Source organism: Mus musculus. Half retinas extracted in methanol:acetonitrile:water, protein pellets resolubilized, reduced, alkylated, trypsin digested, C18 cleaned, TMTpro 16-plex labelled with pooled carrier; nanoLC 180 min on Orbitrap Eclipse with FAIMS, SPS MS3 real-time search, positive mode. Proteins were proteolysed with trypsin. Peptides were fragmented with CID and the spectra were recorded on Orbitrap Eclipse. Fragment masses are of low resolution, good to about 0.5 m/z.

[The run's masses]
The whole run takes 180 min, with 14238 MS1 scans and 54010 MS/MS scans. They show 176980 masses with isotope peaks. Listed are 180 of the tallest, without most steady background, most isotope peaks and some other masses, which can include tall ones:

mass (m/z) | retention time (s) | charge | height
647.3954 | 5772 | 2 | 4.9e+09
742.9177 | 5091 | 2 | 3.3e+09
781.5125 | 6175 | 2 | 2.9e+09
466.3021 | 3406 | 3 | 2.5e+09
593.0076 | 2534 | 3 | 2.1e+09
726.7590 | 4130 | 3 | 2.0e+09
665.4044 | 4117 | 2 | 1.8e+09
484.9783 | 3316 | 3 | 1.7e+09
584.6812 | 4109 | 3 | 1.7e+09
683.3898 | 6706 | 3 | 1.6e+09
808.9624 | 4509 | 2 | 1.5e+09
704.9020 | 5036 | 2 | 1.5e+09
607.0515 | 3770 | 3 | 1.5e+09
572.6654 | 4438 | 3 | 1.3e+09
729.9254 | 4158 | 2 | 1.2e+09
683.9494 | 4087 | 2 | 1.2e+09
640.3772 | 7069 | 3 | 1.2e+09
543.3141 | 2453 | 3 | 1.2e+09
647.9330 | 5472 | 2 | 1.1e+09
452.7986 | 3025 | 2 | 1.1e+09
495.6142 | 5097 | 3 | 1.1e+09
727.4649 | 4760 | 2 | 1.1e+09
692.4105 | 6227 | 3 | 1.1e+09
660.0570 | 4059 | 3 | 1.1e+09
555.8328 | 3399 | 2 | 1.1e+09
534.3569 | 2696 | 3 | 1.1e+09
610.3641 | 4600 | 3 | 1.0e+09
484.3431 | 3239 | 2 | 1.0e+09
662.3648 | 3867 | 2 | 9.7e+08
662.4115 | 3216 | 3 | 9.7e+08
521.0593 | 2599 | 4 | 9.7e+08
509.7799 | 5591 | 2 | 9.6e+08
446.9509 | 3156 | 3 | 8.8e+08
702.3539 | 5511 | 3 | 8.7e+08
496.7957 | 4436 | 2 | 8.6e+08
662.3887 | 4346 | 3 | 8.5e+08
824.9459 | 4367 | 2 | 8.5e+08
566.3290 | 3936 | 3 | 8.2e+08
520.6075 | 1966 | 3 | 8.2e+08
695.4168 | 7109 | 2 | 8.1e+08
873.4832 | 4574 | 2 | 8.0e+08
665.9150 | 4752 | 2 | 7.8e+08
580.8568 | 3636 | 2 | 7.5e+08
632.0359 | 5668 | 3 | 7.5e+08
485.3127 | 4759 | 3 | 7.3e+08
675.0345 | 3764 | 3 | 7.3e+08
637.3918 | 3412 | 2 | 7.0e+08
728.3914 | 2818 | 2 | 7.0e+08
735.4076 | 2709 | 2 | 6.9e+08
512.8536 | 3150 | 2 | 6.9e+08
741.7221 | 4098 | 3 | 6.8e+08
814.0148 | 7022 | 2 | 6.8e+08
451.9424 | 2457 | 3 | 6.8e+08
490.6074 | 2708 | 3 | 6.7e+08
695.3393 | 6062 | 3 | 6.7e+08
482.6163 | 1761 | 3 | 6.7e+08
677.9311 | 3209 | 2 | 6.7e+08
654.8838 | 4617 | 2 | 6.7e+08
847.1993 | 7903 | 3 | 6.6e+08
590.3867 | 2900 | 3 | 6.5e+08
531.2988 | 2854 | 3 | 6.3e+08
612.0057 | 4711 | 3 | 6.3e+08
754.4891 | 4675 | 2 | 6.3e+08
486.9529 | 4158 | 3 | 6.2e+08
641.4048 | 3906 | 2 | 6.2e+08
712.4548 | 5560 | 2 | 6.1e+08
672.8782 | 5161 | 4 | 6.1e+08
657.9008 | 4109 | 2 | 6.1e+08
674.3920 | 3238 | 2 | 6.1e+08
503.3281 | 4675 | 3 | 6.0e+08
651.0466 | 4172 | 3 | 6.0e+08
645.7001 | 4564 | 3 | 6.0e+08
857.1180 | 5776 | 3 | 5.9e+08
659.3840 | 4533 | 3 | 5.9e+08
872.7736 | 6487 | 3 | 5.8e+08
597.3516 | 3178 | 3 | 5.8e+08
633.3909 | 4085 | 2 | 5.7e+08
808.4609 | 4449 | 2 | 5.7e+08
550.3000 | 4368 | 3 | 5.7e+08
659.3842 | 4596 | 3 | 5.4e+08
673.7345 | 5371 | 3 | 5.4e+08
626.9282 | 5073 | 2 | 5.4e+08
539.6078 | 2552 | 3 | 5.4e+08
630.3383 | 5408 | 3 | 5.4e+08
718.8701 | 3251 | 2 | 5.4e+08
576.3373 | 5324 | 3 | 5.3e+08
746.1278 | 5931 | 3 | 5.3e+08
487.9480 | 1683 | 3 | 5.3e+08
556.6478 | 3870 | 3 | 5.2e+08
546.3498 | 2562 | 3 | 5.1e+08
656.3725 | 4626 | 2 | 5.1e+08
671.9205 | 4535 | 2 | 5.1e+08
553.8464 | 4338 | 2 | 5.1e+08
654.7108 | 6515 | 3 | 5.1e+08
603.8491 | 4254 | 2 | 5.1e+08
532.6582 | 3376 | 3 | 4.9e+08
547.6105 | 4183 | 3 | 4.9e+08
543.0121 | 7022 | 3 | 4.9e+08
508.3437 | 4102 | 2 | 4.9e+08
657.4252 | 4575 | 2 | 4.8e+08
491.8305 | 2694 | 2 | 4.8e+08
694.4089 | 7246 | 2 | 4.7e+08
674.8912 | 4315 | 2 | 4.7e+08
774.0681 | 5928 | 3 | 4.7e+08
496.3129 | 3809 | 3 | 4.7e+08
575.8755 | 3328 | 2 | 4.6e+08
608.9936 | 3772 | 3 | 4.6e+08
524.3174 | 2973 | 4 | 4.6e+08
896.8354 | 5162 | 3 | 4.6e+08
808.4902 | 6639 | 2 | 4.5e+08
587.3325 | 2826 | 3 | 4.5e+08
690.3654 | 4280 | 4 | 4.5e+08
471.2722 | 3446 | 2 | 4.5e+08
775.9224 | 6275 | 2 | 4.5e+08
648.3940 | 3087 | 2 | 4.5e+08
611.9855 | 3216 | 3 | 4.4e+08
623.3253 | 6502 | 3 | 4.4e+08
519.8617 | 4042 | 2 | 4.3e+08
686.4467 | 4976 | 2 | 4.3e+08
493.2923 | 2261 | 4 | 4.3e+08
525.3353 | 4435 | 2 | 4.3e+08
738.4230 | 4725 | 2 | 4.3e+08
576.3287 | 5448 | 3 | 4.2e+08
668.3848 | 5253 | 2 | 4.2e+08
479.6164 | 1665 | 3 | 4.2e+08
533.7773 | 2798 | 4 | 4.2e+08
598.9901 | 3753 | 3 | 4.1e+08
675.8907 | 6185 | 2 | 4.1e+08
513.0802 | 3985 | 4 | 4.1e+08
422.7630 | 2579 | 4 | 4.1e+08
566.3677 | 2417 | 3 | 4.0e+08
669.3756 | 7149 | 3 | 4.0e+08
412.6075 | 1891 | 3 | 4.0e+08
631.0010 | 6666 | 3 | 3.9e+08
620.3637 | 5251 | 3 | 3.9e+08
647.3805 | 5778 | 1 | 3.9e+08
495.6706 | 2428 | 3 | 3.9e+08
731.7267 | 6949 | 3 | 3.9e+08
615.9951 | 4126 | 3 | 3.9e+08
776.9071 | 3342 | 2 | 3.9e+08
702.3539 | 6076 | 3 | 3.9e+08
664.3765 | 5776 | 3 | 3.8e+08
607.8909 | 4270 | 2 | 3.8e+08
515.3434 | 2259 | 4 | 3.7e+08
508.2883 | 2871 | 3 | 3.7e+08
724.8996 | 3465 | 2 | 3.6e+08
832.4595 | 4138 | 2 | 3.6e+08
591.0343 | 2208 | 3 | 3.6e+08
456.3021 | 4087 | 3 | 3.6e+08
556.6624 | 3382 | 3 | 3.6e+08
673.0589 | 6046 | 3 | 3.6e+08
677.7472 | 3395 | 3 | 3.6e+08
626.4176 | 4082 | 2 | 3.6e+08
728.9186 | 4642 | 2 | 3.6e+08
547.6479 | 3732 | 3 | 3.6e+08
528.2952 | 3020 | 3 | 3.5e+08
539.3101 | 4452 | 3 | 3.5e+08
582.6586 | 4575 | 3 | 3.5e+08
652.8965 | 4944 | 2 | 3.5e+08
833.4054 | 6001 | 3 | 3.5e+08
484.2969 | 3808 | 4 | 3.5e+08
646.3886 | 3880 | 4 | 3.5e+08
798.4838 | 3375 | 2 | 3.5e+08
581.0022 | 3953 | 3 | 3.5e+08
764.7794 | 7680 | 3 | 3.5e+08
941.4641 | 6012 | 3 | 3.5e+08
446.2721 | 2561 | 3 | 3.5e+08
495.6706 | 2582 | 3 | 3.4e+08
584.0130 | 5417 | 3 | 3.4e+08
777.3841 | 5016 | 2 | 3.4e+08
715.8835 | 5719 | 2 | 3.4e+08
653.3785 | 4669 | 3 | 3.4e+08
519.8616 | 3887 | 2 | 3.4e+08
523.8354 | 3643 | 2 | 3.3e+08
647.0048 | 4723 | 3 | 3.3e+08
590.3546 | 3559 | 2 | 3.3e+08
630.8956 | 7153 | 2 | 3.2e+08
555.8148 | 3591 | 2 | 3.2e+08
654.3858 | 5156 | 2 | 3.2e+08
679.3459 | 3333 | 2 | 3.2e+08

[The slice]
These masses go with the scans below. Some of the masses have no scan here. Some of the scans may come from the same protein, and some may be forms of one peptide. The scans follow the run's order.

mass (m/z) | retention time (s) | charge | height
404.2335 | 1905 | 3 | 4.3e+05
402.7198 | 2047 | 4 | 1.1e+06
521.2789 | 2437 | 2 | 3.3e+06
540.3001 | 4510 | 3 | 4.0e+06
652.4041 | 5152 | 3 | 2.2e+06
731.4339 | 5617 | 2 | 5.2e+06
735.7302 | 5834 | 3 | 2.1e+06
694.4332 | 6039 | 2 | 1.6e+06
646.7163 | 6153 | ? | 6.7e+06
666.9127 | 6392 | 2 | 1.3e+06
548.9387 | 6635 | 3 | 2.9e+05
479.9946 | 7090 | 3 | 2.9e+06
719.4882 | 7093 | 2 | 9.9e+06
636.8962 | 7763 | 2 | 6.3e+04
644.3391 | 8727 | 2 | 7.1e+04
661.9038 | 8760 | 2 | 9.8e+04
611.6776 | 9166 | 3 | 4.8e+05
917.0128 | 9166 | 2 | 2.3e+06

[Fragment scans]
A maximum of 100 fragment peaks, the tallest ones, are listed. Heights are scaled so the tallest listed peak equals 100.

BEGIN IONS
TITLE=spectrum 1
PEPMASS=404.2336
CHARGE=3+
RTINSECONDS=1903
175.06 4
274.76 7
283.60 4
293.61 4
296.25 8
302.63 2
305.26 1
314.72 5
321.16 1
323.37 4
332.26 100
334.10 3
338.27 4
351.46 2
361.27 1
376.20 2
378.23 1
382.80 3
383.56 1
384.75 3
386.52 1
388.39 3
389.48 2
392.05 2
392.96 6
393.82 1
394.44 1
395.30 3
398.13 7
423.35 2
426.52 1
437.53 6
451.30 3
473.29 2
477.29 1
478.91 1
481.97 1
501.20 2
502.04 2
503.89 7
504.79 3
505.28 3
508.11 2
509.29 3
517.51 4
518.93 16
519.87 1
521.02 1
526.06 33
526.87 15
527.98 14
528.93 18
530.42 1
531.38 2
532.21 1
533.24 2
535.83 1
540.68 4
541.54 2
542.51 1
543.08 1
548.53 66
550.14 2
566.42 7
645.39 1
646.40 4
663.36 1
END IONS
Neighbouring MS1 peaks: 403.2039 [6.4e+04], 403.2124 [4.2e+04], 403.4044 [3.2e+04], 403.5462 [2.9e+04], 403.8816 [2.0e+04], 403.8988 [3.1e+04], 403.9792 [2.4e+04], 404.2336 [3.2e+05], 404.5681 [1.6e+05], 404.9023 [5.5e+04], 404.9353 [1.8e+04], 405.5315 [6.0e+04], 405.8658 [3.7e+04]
Labelled peaks: 338.27 y2 +YR, 451.30 y3 +L, 437.53 b5²⁺, 518.93 b6²⁺ +Y, 332.26 y5²⁺ or b3²⁺, 548.53 b2 or y4
Candidate peptides:
- (+304.21)-SRDPLYR: 95%
Source protein: Nuclear receptor coactivator 5 (Ncoa5, Q91W39) (or a close relative)

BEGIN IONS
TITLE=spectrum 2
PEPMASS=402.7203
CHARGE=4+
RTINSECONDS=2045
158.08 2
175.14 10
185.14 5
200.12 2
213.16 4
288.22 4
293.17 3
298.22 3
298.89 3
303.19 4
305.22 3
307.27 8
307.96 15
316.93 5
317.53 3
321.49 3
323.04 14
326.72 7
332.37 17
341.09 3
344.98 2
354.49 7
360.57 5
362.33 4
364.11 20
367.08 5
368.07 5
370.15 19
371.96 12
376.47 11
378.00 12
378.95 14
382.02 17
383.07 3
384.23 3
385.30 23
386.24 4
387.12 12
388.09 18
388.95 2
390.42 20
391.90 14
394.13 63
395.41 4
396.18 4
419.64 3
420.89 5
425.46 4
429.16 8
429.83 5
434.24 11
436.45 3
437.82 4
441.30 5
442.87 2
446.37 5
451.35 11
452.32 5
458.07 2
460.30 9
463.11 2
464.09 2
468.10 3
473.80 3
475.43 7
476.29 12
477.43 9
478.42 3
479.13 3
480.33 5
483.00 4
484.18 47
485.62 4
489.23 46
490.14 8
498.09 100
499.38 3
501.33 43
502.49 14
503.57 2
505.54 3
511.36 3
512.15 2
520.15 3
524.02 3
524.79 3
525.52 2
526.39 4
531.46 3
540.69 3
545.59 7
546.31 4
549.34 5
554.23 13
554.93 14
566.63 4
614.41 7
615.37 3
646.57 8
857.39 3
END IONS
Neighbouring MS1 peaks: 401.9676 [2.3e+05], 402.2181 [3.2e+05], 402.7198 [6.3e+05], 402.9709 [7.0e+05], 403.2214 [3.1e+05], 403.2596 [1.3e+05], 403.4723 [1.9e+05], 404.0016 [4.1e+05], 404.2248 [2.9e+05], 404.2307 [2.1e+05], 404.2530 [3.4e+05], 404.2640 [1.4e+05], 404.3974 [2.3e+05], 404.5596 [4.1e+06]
Labelled peaks: 175.14 y1 +R, 288.22 y2 +L, 501.33 y4 +VN, 614.41 y5 +L, 307.96 y5²⁺, 376.47 y6²⁺ +H, 434.24 y7²⁺ +D, 362.33 b1 +(+304.21)-G, 476.29 b2 +N, 371.96 b4²⁺ +HE, 857.39 b5 +D, 554.23 b7²⁺ +HL, 370.15 b7³⁺, 385.30 y3-NH3, 498.09 b6²⁺ or y8²⁺, 386.24 y3-NH3 13C, 502.49 y4 13C, 615.37 y5 13C
Candidate peptides:
- (+304.21)-GNHEDHLVNLR: 99%
Source protein: Serine/threonine-protein phosphatase with EF-hands 2 (Ppef2, O35385)

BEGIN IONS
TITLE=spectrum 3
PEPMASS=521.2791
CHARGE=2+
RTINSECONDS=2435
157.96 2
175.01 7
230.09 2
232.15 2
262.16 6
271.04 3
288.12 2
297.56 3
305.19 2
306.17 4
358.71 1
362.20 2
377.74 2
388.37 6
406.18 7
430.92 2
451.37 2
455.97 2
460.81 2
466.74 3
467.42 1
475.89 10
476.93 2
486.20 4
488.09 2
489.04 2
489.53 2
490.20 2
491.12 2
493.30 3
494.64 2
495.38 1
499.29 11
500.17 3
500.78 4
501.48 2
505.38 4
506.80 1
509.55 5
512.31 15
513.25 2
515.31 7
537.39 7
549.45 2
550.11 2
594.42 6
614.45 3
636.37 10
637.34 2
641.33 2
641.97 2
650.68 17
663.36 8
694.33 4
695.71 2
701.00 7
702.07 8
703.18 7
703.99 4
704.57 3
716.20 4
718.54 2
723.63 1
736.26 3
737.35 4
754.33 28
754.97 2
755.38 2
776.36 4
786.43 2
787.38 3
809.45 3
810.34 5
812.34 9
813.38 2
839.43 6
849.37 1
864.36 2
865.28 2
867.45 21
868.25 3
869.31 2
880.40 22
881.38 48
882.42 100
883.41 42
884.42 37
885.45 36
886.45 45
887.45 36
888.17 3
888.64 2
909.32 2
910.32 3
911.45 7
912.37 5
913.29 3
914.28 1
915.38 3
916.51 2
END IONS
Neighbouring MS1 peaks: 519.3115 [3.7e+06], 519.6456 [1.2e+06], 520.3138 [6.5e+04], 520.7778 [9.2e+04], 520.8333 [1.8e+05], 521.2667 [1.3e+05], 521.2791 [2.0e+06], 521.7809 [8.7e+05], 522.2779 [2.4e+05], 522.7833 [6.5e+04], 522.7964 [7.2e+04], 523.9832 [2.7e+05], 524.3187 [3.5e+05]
Labelled peaks: none made
Candidate peptides: not identified

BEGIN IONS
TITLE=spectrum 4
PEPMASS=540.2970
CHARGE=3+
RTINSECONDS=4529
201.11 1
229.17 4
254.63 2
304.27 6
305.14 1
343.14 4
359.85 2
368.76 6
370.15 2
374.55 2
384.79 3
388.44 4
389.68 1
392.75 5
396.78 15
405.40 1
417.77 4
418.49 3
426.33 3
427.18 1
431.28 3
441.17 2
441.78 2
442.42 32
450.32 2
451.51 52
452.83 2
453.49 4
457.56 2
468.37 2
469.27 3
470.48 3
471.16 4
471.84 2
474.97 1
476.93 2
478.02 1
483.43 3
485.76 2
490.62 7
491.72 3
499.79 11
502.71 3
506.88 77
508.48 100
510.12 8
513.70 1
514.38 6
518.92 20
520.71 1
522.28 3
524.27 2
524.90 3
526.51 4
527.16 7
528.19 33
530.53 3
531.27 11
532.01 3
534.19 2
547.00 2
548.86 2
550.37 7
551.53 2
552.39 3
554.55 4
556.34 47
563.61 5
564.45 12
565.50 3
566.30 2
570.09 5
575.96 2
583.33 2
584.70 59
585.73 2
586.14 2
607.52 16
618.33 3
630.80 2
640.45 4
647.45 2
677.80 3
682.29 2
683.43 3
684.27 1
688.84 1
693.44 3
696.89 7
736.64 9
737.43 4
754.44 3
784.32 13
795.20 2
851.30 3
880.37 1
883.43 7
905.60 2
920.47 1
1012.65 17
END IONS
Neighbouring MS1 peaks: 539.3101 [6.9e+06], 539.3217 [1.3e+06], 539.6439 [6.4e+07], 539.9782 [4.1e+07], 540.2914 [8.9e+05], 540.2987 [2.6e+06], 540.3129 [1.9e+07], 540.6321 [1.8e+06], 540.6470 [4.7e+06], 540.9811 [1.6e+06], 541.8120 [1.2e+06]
Labelled peaks: 451.51 y1 +K(+304.21), 508.48 y2 +G, 607.52 y3 +V, 736.64 y4 +E, 418.49 y5²⁺ +V, 784.32 b4, 883.43 b5 +V, 442.42 b5²⁺, 1012.65 b6 +E, 506.88 b6²⁺, 556.34 b7²⁺ +V, 584.70 b8²⁺ +G
Candidate peptides:
- (+304.21)-GDFC(+57.02)VEVGK(+304.21): 99%
Source protein: Nucleoside diphosphate kinase (Ndk3, Q9JIK8)

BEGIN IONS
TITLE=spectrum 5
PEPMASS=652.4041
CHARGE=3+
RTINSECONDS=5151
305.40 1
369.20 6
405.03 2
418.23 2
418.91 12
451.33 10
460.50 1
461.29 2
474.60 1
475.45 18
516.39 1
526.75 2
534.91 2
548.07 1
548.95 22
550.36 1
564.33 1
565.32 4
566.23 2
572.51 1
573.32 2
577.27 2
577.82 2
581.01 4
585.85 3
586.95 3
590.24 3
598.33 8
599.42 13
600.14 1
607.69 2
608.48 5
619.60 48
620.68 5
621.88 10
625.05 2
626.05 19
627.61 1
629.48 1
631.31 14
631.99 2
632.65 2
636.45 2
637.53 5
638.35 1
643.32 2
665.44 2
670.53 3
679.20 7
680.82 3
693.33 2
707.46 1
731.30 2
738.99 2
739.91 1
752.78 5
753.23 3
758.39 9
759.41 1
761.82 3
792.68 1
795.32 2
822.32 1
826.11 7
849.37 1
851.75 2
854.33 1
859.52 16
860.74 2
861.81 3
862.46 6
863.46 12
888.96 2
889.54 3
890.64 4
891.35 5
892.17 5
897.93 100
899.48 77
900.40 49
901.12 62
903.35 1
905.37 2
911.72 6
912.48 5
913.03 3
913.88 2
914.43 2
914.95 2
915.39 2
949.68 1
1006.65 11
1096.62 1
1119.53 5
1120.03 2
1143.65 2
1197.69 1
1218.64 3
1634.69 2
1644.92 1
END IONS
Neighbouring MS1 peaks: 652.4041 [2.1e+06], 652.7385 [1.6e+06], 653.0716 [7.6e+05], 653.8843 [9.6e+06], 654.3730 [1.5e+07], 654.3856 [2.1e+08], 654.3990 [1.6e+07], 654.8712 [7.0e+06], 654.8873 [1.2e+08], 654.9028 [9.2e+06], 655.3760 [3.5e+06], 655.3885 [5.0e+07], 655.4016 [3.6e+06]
Labelled peaks: 451.33 y1 +K(+304.21), 598.33 y2 +F, 758.39 y3 +C(+57.02), 859.52 y4 +T, 1006.65 y5 +F, 1119.53 y6 +L, 1218.64 y7 +V, 369.20 b1²⁺ +(+304.21)-K(+304.21), 418.91 b2²⁺ +V, 475.45 b3²⁺ +L, 548.95 b4²⁺ +F, 599.42 b5²⁺ +T, 753.23 b7²⁺ +C(+57.02)F, 670.53 b6-H2O²⁺, 759.41 y3 13C
Candidate peptides:
- (+304.21)-K(+304.21)VLFTC(+57.02)FK(+304.21): 99%
Source protein: DNA topoisomerase 2-beta (Top2b, Q64511) (or a close relative)

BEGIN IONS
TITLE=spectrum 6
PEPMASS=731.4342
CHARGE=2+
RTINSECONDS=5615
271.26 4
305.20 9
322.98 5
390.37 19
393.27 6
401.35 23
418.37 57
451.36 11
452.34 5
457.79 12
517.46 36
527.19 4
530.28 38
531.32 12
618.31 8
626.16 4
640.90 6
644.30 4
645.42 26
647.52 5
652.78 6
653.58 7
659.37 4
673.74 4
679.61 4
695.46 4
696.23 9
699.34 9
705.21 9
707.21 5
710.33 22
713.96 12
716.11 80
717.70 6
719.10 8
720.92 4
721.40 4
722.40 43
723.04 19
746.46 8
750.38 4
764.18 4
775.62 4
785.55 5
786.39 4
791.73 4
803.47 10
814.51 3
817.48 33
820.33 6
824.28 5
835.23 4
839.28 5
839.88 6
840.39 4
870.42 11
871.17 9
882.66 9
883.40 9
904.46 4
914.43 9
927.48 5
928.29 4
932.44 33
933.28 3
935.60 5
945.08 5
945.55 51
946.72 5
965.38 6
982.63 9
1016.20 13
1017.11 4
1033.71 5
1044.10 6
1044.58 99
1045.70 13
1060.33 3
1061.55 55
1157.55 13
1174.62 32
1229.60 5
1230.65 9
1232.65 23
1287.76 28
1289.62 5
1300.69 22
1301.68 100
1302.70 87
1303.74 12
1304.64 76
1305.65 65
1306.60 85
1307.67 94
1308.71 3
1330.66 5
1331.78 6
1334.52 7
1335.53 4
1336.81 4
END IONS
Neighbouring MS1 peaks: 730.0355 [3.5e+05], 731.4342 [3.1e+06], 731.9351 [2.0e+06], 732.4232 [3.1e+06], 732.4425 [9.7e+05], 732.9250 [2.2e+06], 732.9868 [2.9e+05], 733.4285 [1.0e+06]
Labelled peaks: 401.35 y3 +LLR, 530.28 y4 +E, 659.37 y5 +E, 746.46 y6 +S, 817.48 y7 +A, 945.55 y8 +Q, 1044.58 y9 +V, 418.37 b1 +(+304.21)-L, 517.46 b2 +V, 645.42 b3 +Q, 803.47 b5 +AS, 932.44 b6 +E, 1061.55 b7 +E, 1174.62 b8 +L, 1287.76 b9 +L, 271.26 y2-NH3, 927.48 y8-H2O, 699.34 b4-NH3, 785.55 b5-H2O, 1157.55 b8-NH3, 390.37 a1, 722.40 prec-H2O²⁺, 531.32 y4 13C, 928.29 y8-H2O 13C, 933.28 b6 13C, 946.72 y8 13C, 1045.70 y9 13C
Candidate peptides:
- (+304.21)-LVQASEELLR: 99%
Source protein: Nucleoside diphosphate kinase (Ndk3, Q9JIK8)

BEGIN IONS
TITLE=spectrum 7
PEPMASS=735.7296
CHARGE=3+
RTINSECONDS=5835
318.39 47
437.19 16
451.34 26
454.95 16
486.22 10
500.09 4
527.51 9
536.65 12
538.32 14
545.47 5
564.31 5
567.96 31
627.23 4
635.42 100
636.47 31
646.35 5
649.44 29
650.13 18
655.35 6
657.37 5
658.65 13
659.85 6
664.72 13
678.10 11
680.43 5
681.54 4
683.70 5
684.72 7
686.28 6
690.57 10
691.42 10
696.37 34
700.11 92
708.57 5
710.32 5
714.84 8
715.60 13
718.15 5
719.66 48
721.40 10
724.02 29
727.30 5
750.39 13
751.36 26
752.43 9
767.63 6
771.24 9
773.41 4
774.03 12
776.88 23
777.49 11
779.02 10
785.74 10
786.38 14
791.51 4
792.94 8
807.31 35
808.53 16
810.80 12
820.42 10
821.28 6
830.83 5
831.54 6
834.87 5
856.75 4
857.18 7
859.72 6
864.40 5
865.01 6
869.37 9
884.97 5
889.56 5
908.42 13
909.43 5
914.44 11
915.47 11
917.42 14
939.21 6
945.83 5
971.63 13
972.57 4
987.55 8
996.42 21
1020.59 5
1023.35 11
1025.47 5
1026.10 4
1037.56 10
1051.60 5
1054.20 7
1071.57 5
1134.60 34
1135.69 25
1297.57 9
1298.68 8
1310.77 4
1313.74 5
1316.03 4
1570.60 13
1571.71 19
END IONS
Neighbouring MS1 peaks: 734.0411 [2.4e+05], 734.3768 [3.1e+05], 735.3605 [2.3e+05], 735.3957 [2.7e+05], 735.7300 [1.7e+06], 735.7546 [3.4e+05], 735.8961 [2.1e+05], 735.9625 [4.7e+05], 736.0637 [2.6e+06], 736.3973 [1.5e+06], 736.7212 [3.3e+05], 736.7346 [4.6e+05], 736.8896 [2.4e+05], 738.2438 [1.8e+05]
Labelled peaks: 451.34 y1 +K(+304.21), 538.32 y2 +S, 635.42 y3 +P, 318.39 y3²⁺, 750.39 y4 +D, 807.31 y5 +G, 908.42 y6 +T, 454.95 y6²⁺, 1071.57 y7 +Y, 536.65 y7²⁺, 646.35 y9²⁺ +GY, 680.43 b3 +(+304.21)-VLY, 751.36 b4 +A, 914.44 b5 +Y, 971.63 b6 +G, 1134.60 b7 +Y, 567.96 b7²⁺, 1297.57 b8 +Y, 649.44 b8²⁺, 700.11 b9²⁺ +T, 1570.60 b11 +GD, 786.38 b11²⁺, 776.88 b11-H2O²⁺, 636.47 y3 13C, 752.43 b4 13C, 909.43 y6 13C, 972.57 b6 13C, 1135.69 b7 13C, 1298.68 b8 13C
Candidate peptides:
- (+304.21)-VLYAYGYYTGDPSK(+304.21): 99%
Source protein: Glutathione S-transferase 3, mitochondrial (Mgst3, Q9CPU4)

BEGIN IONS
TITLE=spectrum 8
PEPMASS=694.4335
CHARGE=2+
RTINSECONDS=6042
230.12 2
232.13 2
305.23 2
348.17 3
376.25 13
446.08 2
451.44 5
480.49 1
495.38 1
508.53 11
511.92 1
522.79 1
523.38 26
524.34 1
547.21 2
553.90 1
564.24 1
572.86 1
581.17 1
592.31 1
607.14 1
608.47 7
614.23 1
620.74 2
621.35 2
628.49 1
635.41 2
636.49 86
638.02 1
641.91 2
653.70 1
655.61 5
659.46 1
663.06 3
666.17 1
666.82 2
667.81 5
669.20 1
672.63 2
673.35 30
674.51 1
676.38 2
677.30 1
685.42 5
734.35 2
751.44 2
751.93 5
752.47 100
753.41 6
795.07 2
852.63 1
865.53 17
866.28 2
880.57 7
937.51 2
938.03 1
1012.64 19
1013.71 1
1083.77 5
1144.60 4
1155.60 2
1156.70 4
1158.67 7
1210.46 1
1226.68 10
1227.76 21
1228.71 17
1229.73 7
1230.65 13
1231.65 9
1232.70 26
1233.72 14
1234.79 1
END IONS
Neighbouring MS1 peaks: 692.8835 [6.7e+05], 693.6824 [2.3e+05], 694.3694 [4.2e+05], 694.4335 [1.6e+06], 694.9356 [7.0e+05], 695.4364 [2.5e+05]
Labelled peaks: 451.44 y1 +K(+304.21), 508.53 y2 +G, 655.61 y3 +F, 752.47 y4 +P, 865.53 y5 +L, 1012.64 y6 +F, 376.25 b1 +(+304.21)-A, 523.38 b2 +F, 636.49 b3 +L, 880.57 b5 +PF, 937.51 b6 +G, 348.17 a1, 608.47 a3, 685.42 prec-H2O²⁺, 524.34 b2 13C, 753.41 y4 13C, 1013.71 y6 13C
Candidate peptides:
- (+304.21)-AFLPFGK(+304.21): 99%
Source protein: Zinc finger protein 638 (Znf638, Q61464)

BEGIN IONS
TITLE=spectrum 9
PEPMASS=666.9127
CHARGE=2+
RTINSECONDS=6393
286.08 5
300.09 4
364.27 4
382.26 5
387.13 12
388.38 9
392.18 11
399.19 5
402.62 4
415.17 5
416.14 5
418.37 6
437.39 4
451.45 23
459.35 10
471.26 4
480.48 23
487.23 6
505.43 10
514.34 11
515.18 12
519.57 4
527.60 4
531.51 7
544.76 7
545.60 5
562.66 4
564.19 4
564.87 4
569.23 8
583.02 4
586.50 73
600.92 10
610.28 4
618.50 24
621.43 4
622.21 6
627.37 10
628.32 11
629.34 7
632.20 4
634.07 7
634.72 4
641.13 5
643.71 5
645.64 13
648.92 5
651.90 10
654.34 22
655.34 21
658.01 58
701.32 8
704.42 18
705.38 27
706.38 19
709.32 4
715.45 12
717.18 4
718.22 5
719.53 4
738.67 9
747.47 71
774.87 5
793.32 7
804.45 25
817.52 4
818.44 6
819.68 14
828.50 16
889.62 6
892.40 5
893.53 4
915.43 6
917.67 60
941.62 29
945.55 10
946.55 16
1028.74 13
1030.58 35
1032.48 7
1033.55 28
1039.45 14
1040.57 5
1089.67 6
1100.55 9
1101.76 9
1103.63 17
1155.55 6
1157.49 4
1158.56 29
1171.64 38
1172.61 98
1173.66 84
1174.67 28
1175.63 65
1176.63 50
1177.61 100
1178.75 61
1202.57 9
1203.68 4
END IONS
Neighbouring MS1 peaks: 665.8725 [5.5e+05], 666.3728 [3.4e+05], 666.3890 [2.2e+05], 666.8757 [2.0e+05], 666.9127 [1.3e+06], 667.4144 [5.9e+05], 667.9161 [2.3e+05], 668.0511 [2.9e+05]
Labelled peaks: 416.14 y3 +LQR, 586.50 y5 +GL, 715.45 y6 +E, 828.50 y7 +L, 941.62 y8 +L, 392.18 b1 +(+304.21)-S, 505.43 b2 +L, 618.50 b3 +L, 747.47 b4 +E, 804.45 b5 +G, 917.67 b6 +L, 1030.58 b7 +L, 1158.56 b8 +Q, 286.08 y2-NH3, 399.19 y3-NH3, 487.23 b2-H2O, 364.27 a1, 719.53 a4, 889.62 a6, 658.01 prec-H2O²⁺
Candidate peptides:
- (+304.21)-SLLEGLLQR: 90%

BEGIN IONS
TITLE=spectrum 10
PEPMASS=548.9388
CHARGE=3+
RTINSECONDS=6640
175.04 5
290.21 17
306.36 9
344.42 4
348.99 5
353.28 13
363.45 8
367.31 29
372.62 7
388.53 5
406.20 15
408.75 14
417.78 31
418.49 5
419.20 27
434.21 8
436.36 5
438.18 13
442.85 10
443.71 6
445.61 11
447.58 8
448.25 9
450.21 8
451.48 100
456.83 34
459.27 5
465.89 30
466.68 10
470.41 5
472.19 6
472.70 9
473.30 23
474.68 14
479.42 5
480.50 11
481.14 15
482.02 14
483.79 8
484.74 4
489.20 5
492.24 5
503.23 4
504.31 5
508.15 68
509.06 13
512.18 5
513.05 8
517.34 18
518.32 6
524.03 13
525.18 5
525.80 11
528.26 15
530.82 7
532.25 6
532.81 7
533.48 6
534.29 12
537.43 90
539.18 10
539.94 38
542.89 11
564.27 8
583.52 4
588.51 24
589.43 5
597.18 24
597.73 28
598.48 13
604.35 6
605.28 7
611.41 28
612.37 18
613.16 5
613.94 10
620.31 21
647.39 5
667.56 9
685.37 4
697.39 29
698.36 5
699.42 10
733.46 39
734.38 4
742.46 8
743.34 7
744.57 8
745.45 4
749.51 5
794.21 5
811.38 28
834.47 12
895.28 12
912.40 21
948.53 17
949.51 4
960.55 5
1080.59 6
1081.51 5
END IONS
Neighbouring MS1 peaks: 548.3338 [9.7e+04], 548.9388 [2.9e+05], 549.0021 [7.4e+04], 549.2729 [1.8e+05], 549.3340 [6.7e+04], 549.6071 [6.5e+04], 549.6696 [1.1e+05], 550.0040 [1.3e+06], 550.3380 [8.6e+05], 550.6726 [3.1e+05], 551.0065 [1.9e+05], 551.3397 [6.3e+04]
Labelled peaks: 290.21 y2 +DR, 419.20 y3 +E, 697.39 y5 +FM, 811.38 y6 +N, 912.40 y7 +T, 456.83 y7²⁺, 434.21 b1 +(+304.21)-E, 620.31 b2 +W, 733.46 b3 +L, 834.47 b4 +T, 417.78 b4²⁺, 948.53 b5 +N, 613.94 b7²⁺ +FM, 532.25 y4-H2O, 465.89 b5-H2O²⁺, 406.20 y6²⁺ or a1, 698.36 y5 13C, 734.38 b3 13C, 949.51 b5 13C
Candidate peptides:
- (+304.21)-EWLTNFMEDR: 99%
Source protein: DNA topoisomerase 2-beta (Top2b, Q64511) (or a close relative)

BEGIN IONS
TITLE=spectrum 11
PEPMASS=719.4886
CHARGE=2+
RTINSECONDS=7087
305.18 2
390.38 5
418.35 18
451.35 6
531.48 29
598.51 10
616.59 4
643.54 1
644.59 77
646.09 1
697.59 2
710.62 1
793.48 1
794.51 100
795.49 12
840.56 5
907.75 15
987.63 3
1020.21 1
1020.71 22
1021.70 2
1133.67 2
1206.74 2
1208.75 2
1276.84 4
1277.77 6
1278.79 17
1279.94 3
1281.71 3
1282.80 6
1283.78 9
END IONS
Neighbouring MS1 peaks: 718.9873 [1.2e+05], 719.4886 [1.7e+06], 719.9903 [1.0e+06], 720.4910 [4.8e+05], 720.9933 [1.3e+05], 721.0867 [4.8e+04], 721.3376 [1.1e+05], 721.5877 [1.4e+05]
Labelled peaks: 451.35 y1 +K(+304.21), 598.51 y2 +F, 697.59 y3 +V, 794.51 y4 +P, 907.75 y5 +I, 1020.71 y6 +L, 418.35 b1 +(+304.21)-I, 531.48 b2 +L, 644.59 b3 +I, 840.56 b5 +PV, 987.63 b6 +F, 390.38 a1, 616.59 a3, 795.49 y4 13C, 1021.70 y6 13C
Candidate peptides:
- (+304.21)-ILIPVFK(+304.21): 99%
Source protein: ATP-citrate synthase (Acly, Q91V92)

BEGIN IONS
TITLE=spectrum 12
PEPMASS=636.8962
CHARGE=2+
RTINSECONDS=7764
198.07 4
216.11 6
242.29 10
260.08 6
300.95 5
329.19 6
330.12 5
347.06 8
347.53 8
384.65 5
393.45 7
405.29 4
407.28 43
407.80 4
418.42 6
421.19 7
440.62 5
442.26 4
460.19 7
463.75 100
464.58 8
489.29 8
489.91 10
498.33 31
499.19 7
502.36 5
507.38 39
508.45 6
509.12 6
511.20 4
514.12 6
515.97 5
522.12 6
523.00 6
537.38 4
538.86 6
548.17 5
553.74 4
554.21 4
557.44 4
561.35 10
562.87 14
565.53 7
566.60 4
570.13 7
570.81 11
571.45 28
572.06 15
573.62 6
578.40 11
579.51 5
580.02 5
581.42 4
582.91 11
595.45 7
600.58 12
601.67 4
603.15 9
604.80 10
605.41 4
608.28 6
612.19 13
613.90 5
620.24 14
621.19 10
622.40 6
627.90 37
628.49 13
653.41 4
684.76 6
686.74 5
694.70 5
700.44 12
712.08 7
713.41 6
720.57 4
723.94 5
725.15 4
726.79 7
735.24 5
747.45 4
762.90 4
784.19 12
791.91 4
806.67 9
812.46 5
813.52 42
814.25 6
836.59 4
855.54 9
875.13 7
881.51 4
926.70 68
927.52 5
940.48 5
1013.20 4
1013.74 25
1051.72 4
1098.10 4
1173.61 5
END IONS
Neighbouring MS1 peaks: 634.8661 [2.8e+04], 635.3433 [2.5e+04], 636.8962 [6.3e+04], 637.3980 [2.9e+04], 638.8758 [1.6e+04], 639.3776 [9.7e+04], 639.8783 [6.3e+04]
Labelled peaks: 260.08 y2 +QL, 347.06 y3 +S, 460.19 y4 +L, 855.54 y8, 418.42 b1 +(+304.21)-L, 489.29 b2 +A, 700.44 b4 +PN, 813.52 b5 +I, 926.70 b6 +L, 1013.74 b7 +S, 242.29 y2-H2O, 329.19 y3-H2O, 442.26 y4-H2O, 627.90 prec-H2O²⁺, 927.52 b6 13C
Candidate peptides:
- (+304.21)-LAPNILSQL: 99%
Source protein: Peroxiredoxin-5, mitochondrial (Prdx5, P99029)

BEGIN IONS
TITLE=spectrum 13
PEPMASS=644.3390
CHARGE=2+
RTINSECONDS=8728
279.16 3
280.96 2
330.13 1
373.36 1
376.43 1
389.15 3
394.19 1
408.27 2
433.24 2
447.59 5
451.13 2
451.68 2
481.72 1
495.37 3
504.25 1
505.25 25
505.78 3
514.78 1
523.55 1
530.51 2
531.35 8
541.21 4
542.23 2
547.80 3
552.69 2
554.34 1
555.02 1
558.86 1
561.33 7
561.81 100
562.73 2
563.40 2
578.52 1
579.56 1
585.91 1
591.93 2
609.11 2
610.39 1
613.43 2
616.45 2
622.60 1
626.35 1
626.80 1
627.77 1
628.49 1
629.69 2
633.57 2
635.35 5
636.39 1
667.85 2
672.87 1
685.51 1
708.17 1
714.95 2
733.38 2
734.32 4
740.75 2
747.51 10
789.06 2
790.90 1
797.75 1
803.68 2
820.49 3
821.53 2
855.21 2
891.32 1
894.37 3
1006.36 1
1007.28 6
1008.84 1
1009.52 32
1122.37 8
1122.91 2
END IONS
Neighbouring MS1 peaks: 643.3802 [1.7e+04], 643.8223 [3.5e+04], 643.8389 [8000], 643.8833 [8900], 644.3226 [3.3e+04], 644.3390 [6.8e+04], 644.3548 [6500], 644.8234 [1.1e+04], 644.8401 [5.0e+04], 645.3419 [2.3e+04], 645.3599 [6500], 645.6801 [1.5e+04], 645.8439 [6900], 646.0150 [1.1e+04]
Labelled peaks: 279.16 y2 +LF, 541.21 y4 +FD, 433.24 b1 +(+304.21)-Q, 561.33 b2 +Q, 747.51 b3 +W, 894.37 b4 +F, 1009.52 b5 +D, 635.35 prec-H2O²⁺
Candidate peptides:
- (+304.21)-QQWFDLF: 99%
Source protein: Cullin-5 (Cul5, Q9D5V5)

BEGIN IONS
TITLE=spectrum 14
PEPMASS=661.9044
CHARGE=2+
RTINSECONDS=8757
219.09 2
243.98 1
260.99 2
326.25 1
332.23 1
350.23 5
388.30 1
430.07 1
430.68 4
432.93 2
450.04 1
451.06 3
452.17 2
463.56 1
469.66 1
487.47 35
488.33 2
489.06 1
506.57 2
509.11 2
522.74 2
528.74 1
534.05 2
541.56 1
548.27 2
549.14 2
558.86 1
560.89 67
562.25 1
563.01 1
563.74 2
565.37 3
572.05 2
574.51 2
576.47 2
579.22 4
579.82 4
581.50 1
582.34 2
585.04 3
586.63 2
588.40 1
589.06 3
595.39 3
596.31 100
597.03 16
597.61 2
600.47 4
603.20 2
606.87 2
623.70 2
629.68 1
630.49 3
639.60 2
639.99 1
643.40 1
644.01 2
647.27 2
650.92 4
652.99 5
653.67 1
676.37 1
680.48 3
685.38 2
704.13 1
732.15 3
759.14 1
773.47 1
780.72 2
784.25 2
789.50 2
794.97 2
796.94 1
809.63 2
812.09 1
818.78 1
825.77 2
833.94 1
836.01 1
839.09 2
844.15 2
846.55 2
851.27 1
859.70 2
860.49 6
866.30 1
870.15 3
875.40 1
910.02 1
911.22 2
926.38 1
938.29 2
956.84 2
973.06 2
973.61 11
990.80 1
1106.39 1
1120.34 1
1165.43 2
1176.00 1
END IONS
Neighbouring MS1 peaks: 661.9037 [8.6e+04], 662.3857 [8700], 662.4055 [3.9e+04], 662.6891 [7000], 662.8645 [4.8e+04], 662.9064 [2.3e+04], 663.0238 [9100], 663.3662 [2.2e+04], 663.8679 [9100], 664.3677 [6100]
Labelled peaks: 350.23 y3 +FAL, 789.50 b6, 860.49 b7 +A, 973.61 b8 +L, 652.99 prec-H2O²⁺
Candidate peptides:
- (+304.21)-GAVGSLALFAL: 90%
Source protein: Glutathione S-transferase 3, mitochondrial (Mgst3, Q9CPU4)

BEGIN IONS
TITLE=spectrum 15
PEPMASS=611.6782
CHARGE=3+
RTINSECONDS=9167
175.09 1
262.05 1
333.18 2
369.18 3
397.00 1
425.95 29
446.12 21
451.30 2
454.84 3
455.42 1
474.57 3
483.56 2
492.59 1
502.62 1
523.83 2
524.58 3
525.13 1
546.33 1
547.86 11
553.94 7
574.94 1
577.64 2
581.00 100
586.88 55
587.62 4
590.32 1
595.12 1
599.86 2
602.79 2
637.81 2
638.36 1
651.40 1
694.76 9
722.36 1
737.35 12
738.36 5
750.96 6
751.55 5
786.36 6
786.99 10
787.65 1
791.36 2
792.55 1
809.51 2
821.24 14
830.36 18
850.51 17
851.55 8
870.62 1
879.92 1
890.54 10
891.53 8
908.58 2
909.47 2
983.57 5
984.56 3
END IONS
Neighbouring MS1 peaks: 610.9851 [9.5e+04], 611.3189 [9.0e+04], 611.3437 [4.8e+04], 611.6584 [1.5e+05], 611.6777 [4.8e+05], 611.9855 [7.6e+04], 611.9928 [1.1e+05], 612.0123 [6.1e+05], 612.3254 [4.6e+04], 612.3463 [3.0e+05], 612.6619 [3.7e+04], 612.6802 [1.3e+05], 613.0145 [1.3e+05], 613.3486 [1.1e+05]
Labelled peaks: 446.12 y5, 983.57 y10, 737.35 b4, 369.18 b4²⁺, 850.51 b5 +L, 425.95 b5²⁺, 581.00 b8²⁺ +PVD, 694.76 b10²⁺ +II, 750.96 b11²⁺ +L, 786.36 b12²⁺ +A, 830.36 b13²⁺ +S, 586.88 b14³⁺ +V, 821.24 b13-H2O²⁺, 738.36 b4 13C, 851.55 b5 13C, 984.56 y10 13C
Candidate peptides:
- (+304.21)-SSEELPVDIILASVG: 90%
Source protein: Coatomer subunit gamma-1 (Copg1, Q9QZE5)

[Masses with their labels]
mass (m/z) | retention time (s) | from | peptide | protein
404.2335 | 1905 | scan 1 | (+304.21)-SRDPLYR | Ncoa5 (or a close relative)
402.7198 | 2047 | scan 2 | (+304.21)-GNHEDHLVNLR | Ppef2
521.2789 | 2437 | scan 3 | unknown | -
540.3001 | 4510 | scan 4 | (+304.21)-GDFC(+57.02)VEVGK(+304.21) | Ndk3
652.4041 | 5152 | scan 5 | (+304.21)-K(+304.21)VLFTC(+57.02)FK(+304.21) | Top2b (or a close relative)
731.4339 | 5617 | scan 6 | (+304.21)-LVQASEELLR | Ndk3
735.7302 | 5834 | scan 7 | (+304.21)-VLYAYGYYTGDPSK(+304.21) | Mgst3
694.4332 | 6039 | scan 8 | (+304.21)-AFLPFGK(+304.21) | Znf638
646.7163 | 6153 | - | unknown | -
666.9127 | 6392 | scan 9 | (+304.21)-SLLEGLLQR | -
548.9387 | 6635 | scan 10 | (+304.21)-EWLTNFMEDR | Top2b (or a close relative)
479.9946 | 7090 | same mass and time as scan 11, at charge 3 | (+304.21)-ILIPVFK(+304.21) | Acly
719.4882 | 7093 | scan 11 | (+304.21)-ILIPVFK(+304.21) | Acly
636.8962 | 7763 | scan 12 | (+304.21)-LAPNILSQL | Prdx5
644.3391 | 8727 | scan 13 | (+304.21)-QQWFDLF | Cul5
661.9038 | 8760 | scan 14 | (+304.21)-GAVGSLALFAL | Mgst3
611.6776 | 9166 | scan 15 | (+304.21)-SSEELPVDIILASVG | Copg1
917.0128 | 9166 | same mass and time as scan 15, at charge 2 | (+304.21)-SSEELPVDIILASVG | Copg1

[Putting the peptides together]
- Scans 4 and 6: 2 peptides of Nucleoside diphosphate kinase (Ndk3, Q9JIK8). These scans cover residues 57-66 and 121-129 of its 167 residues.
- Scans 5 and 10: 2 peptides of DNA topoisomerase 2-beta (Top2b, Q64511). These scans cover residues 672-681 and 737-744 of its 1612 residues. Each could also come from a close relative.
- Scans 7 and 14: 2 peptides of Glutathione S-transferase 3, mitochondrial (Mgst3, Q9CPU4). These scans cover residues 98-111 and 115-125 of its 153 residues.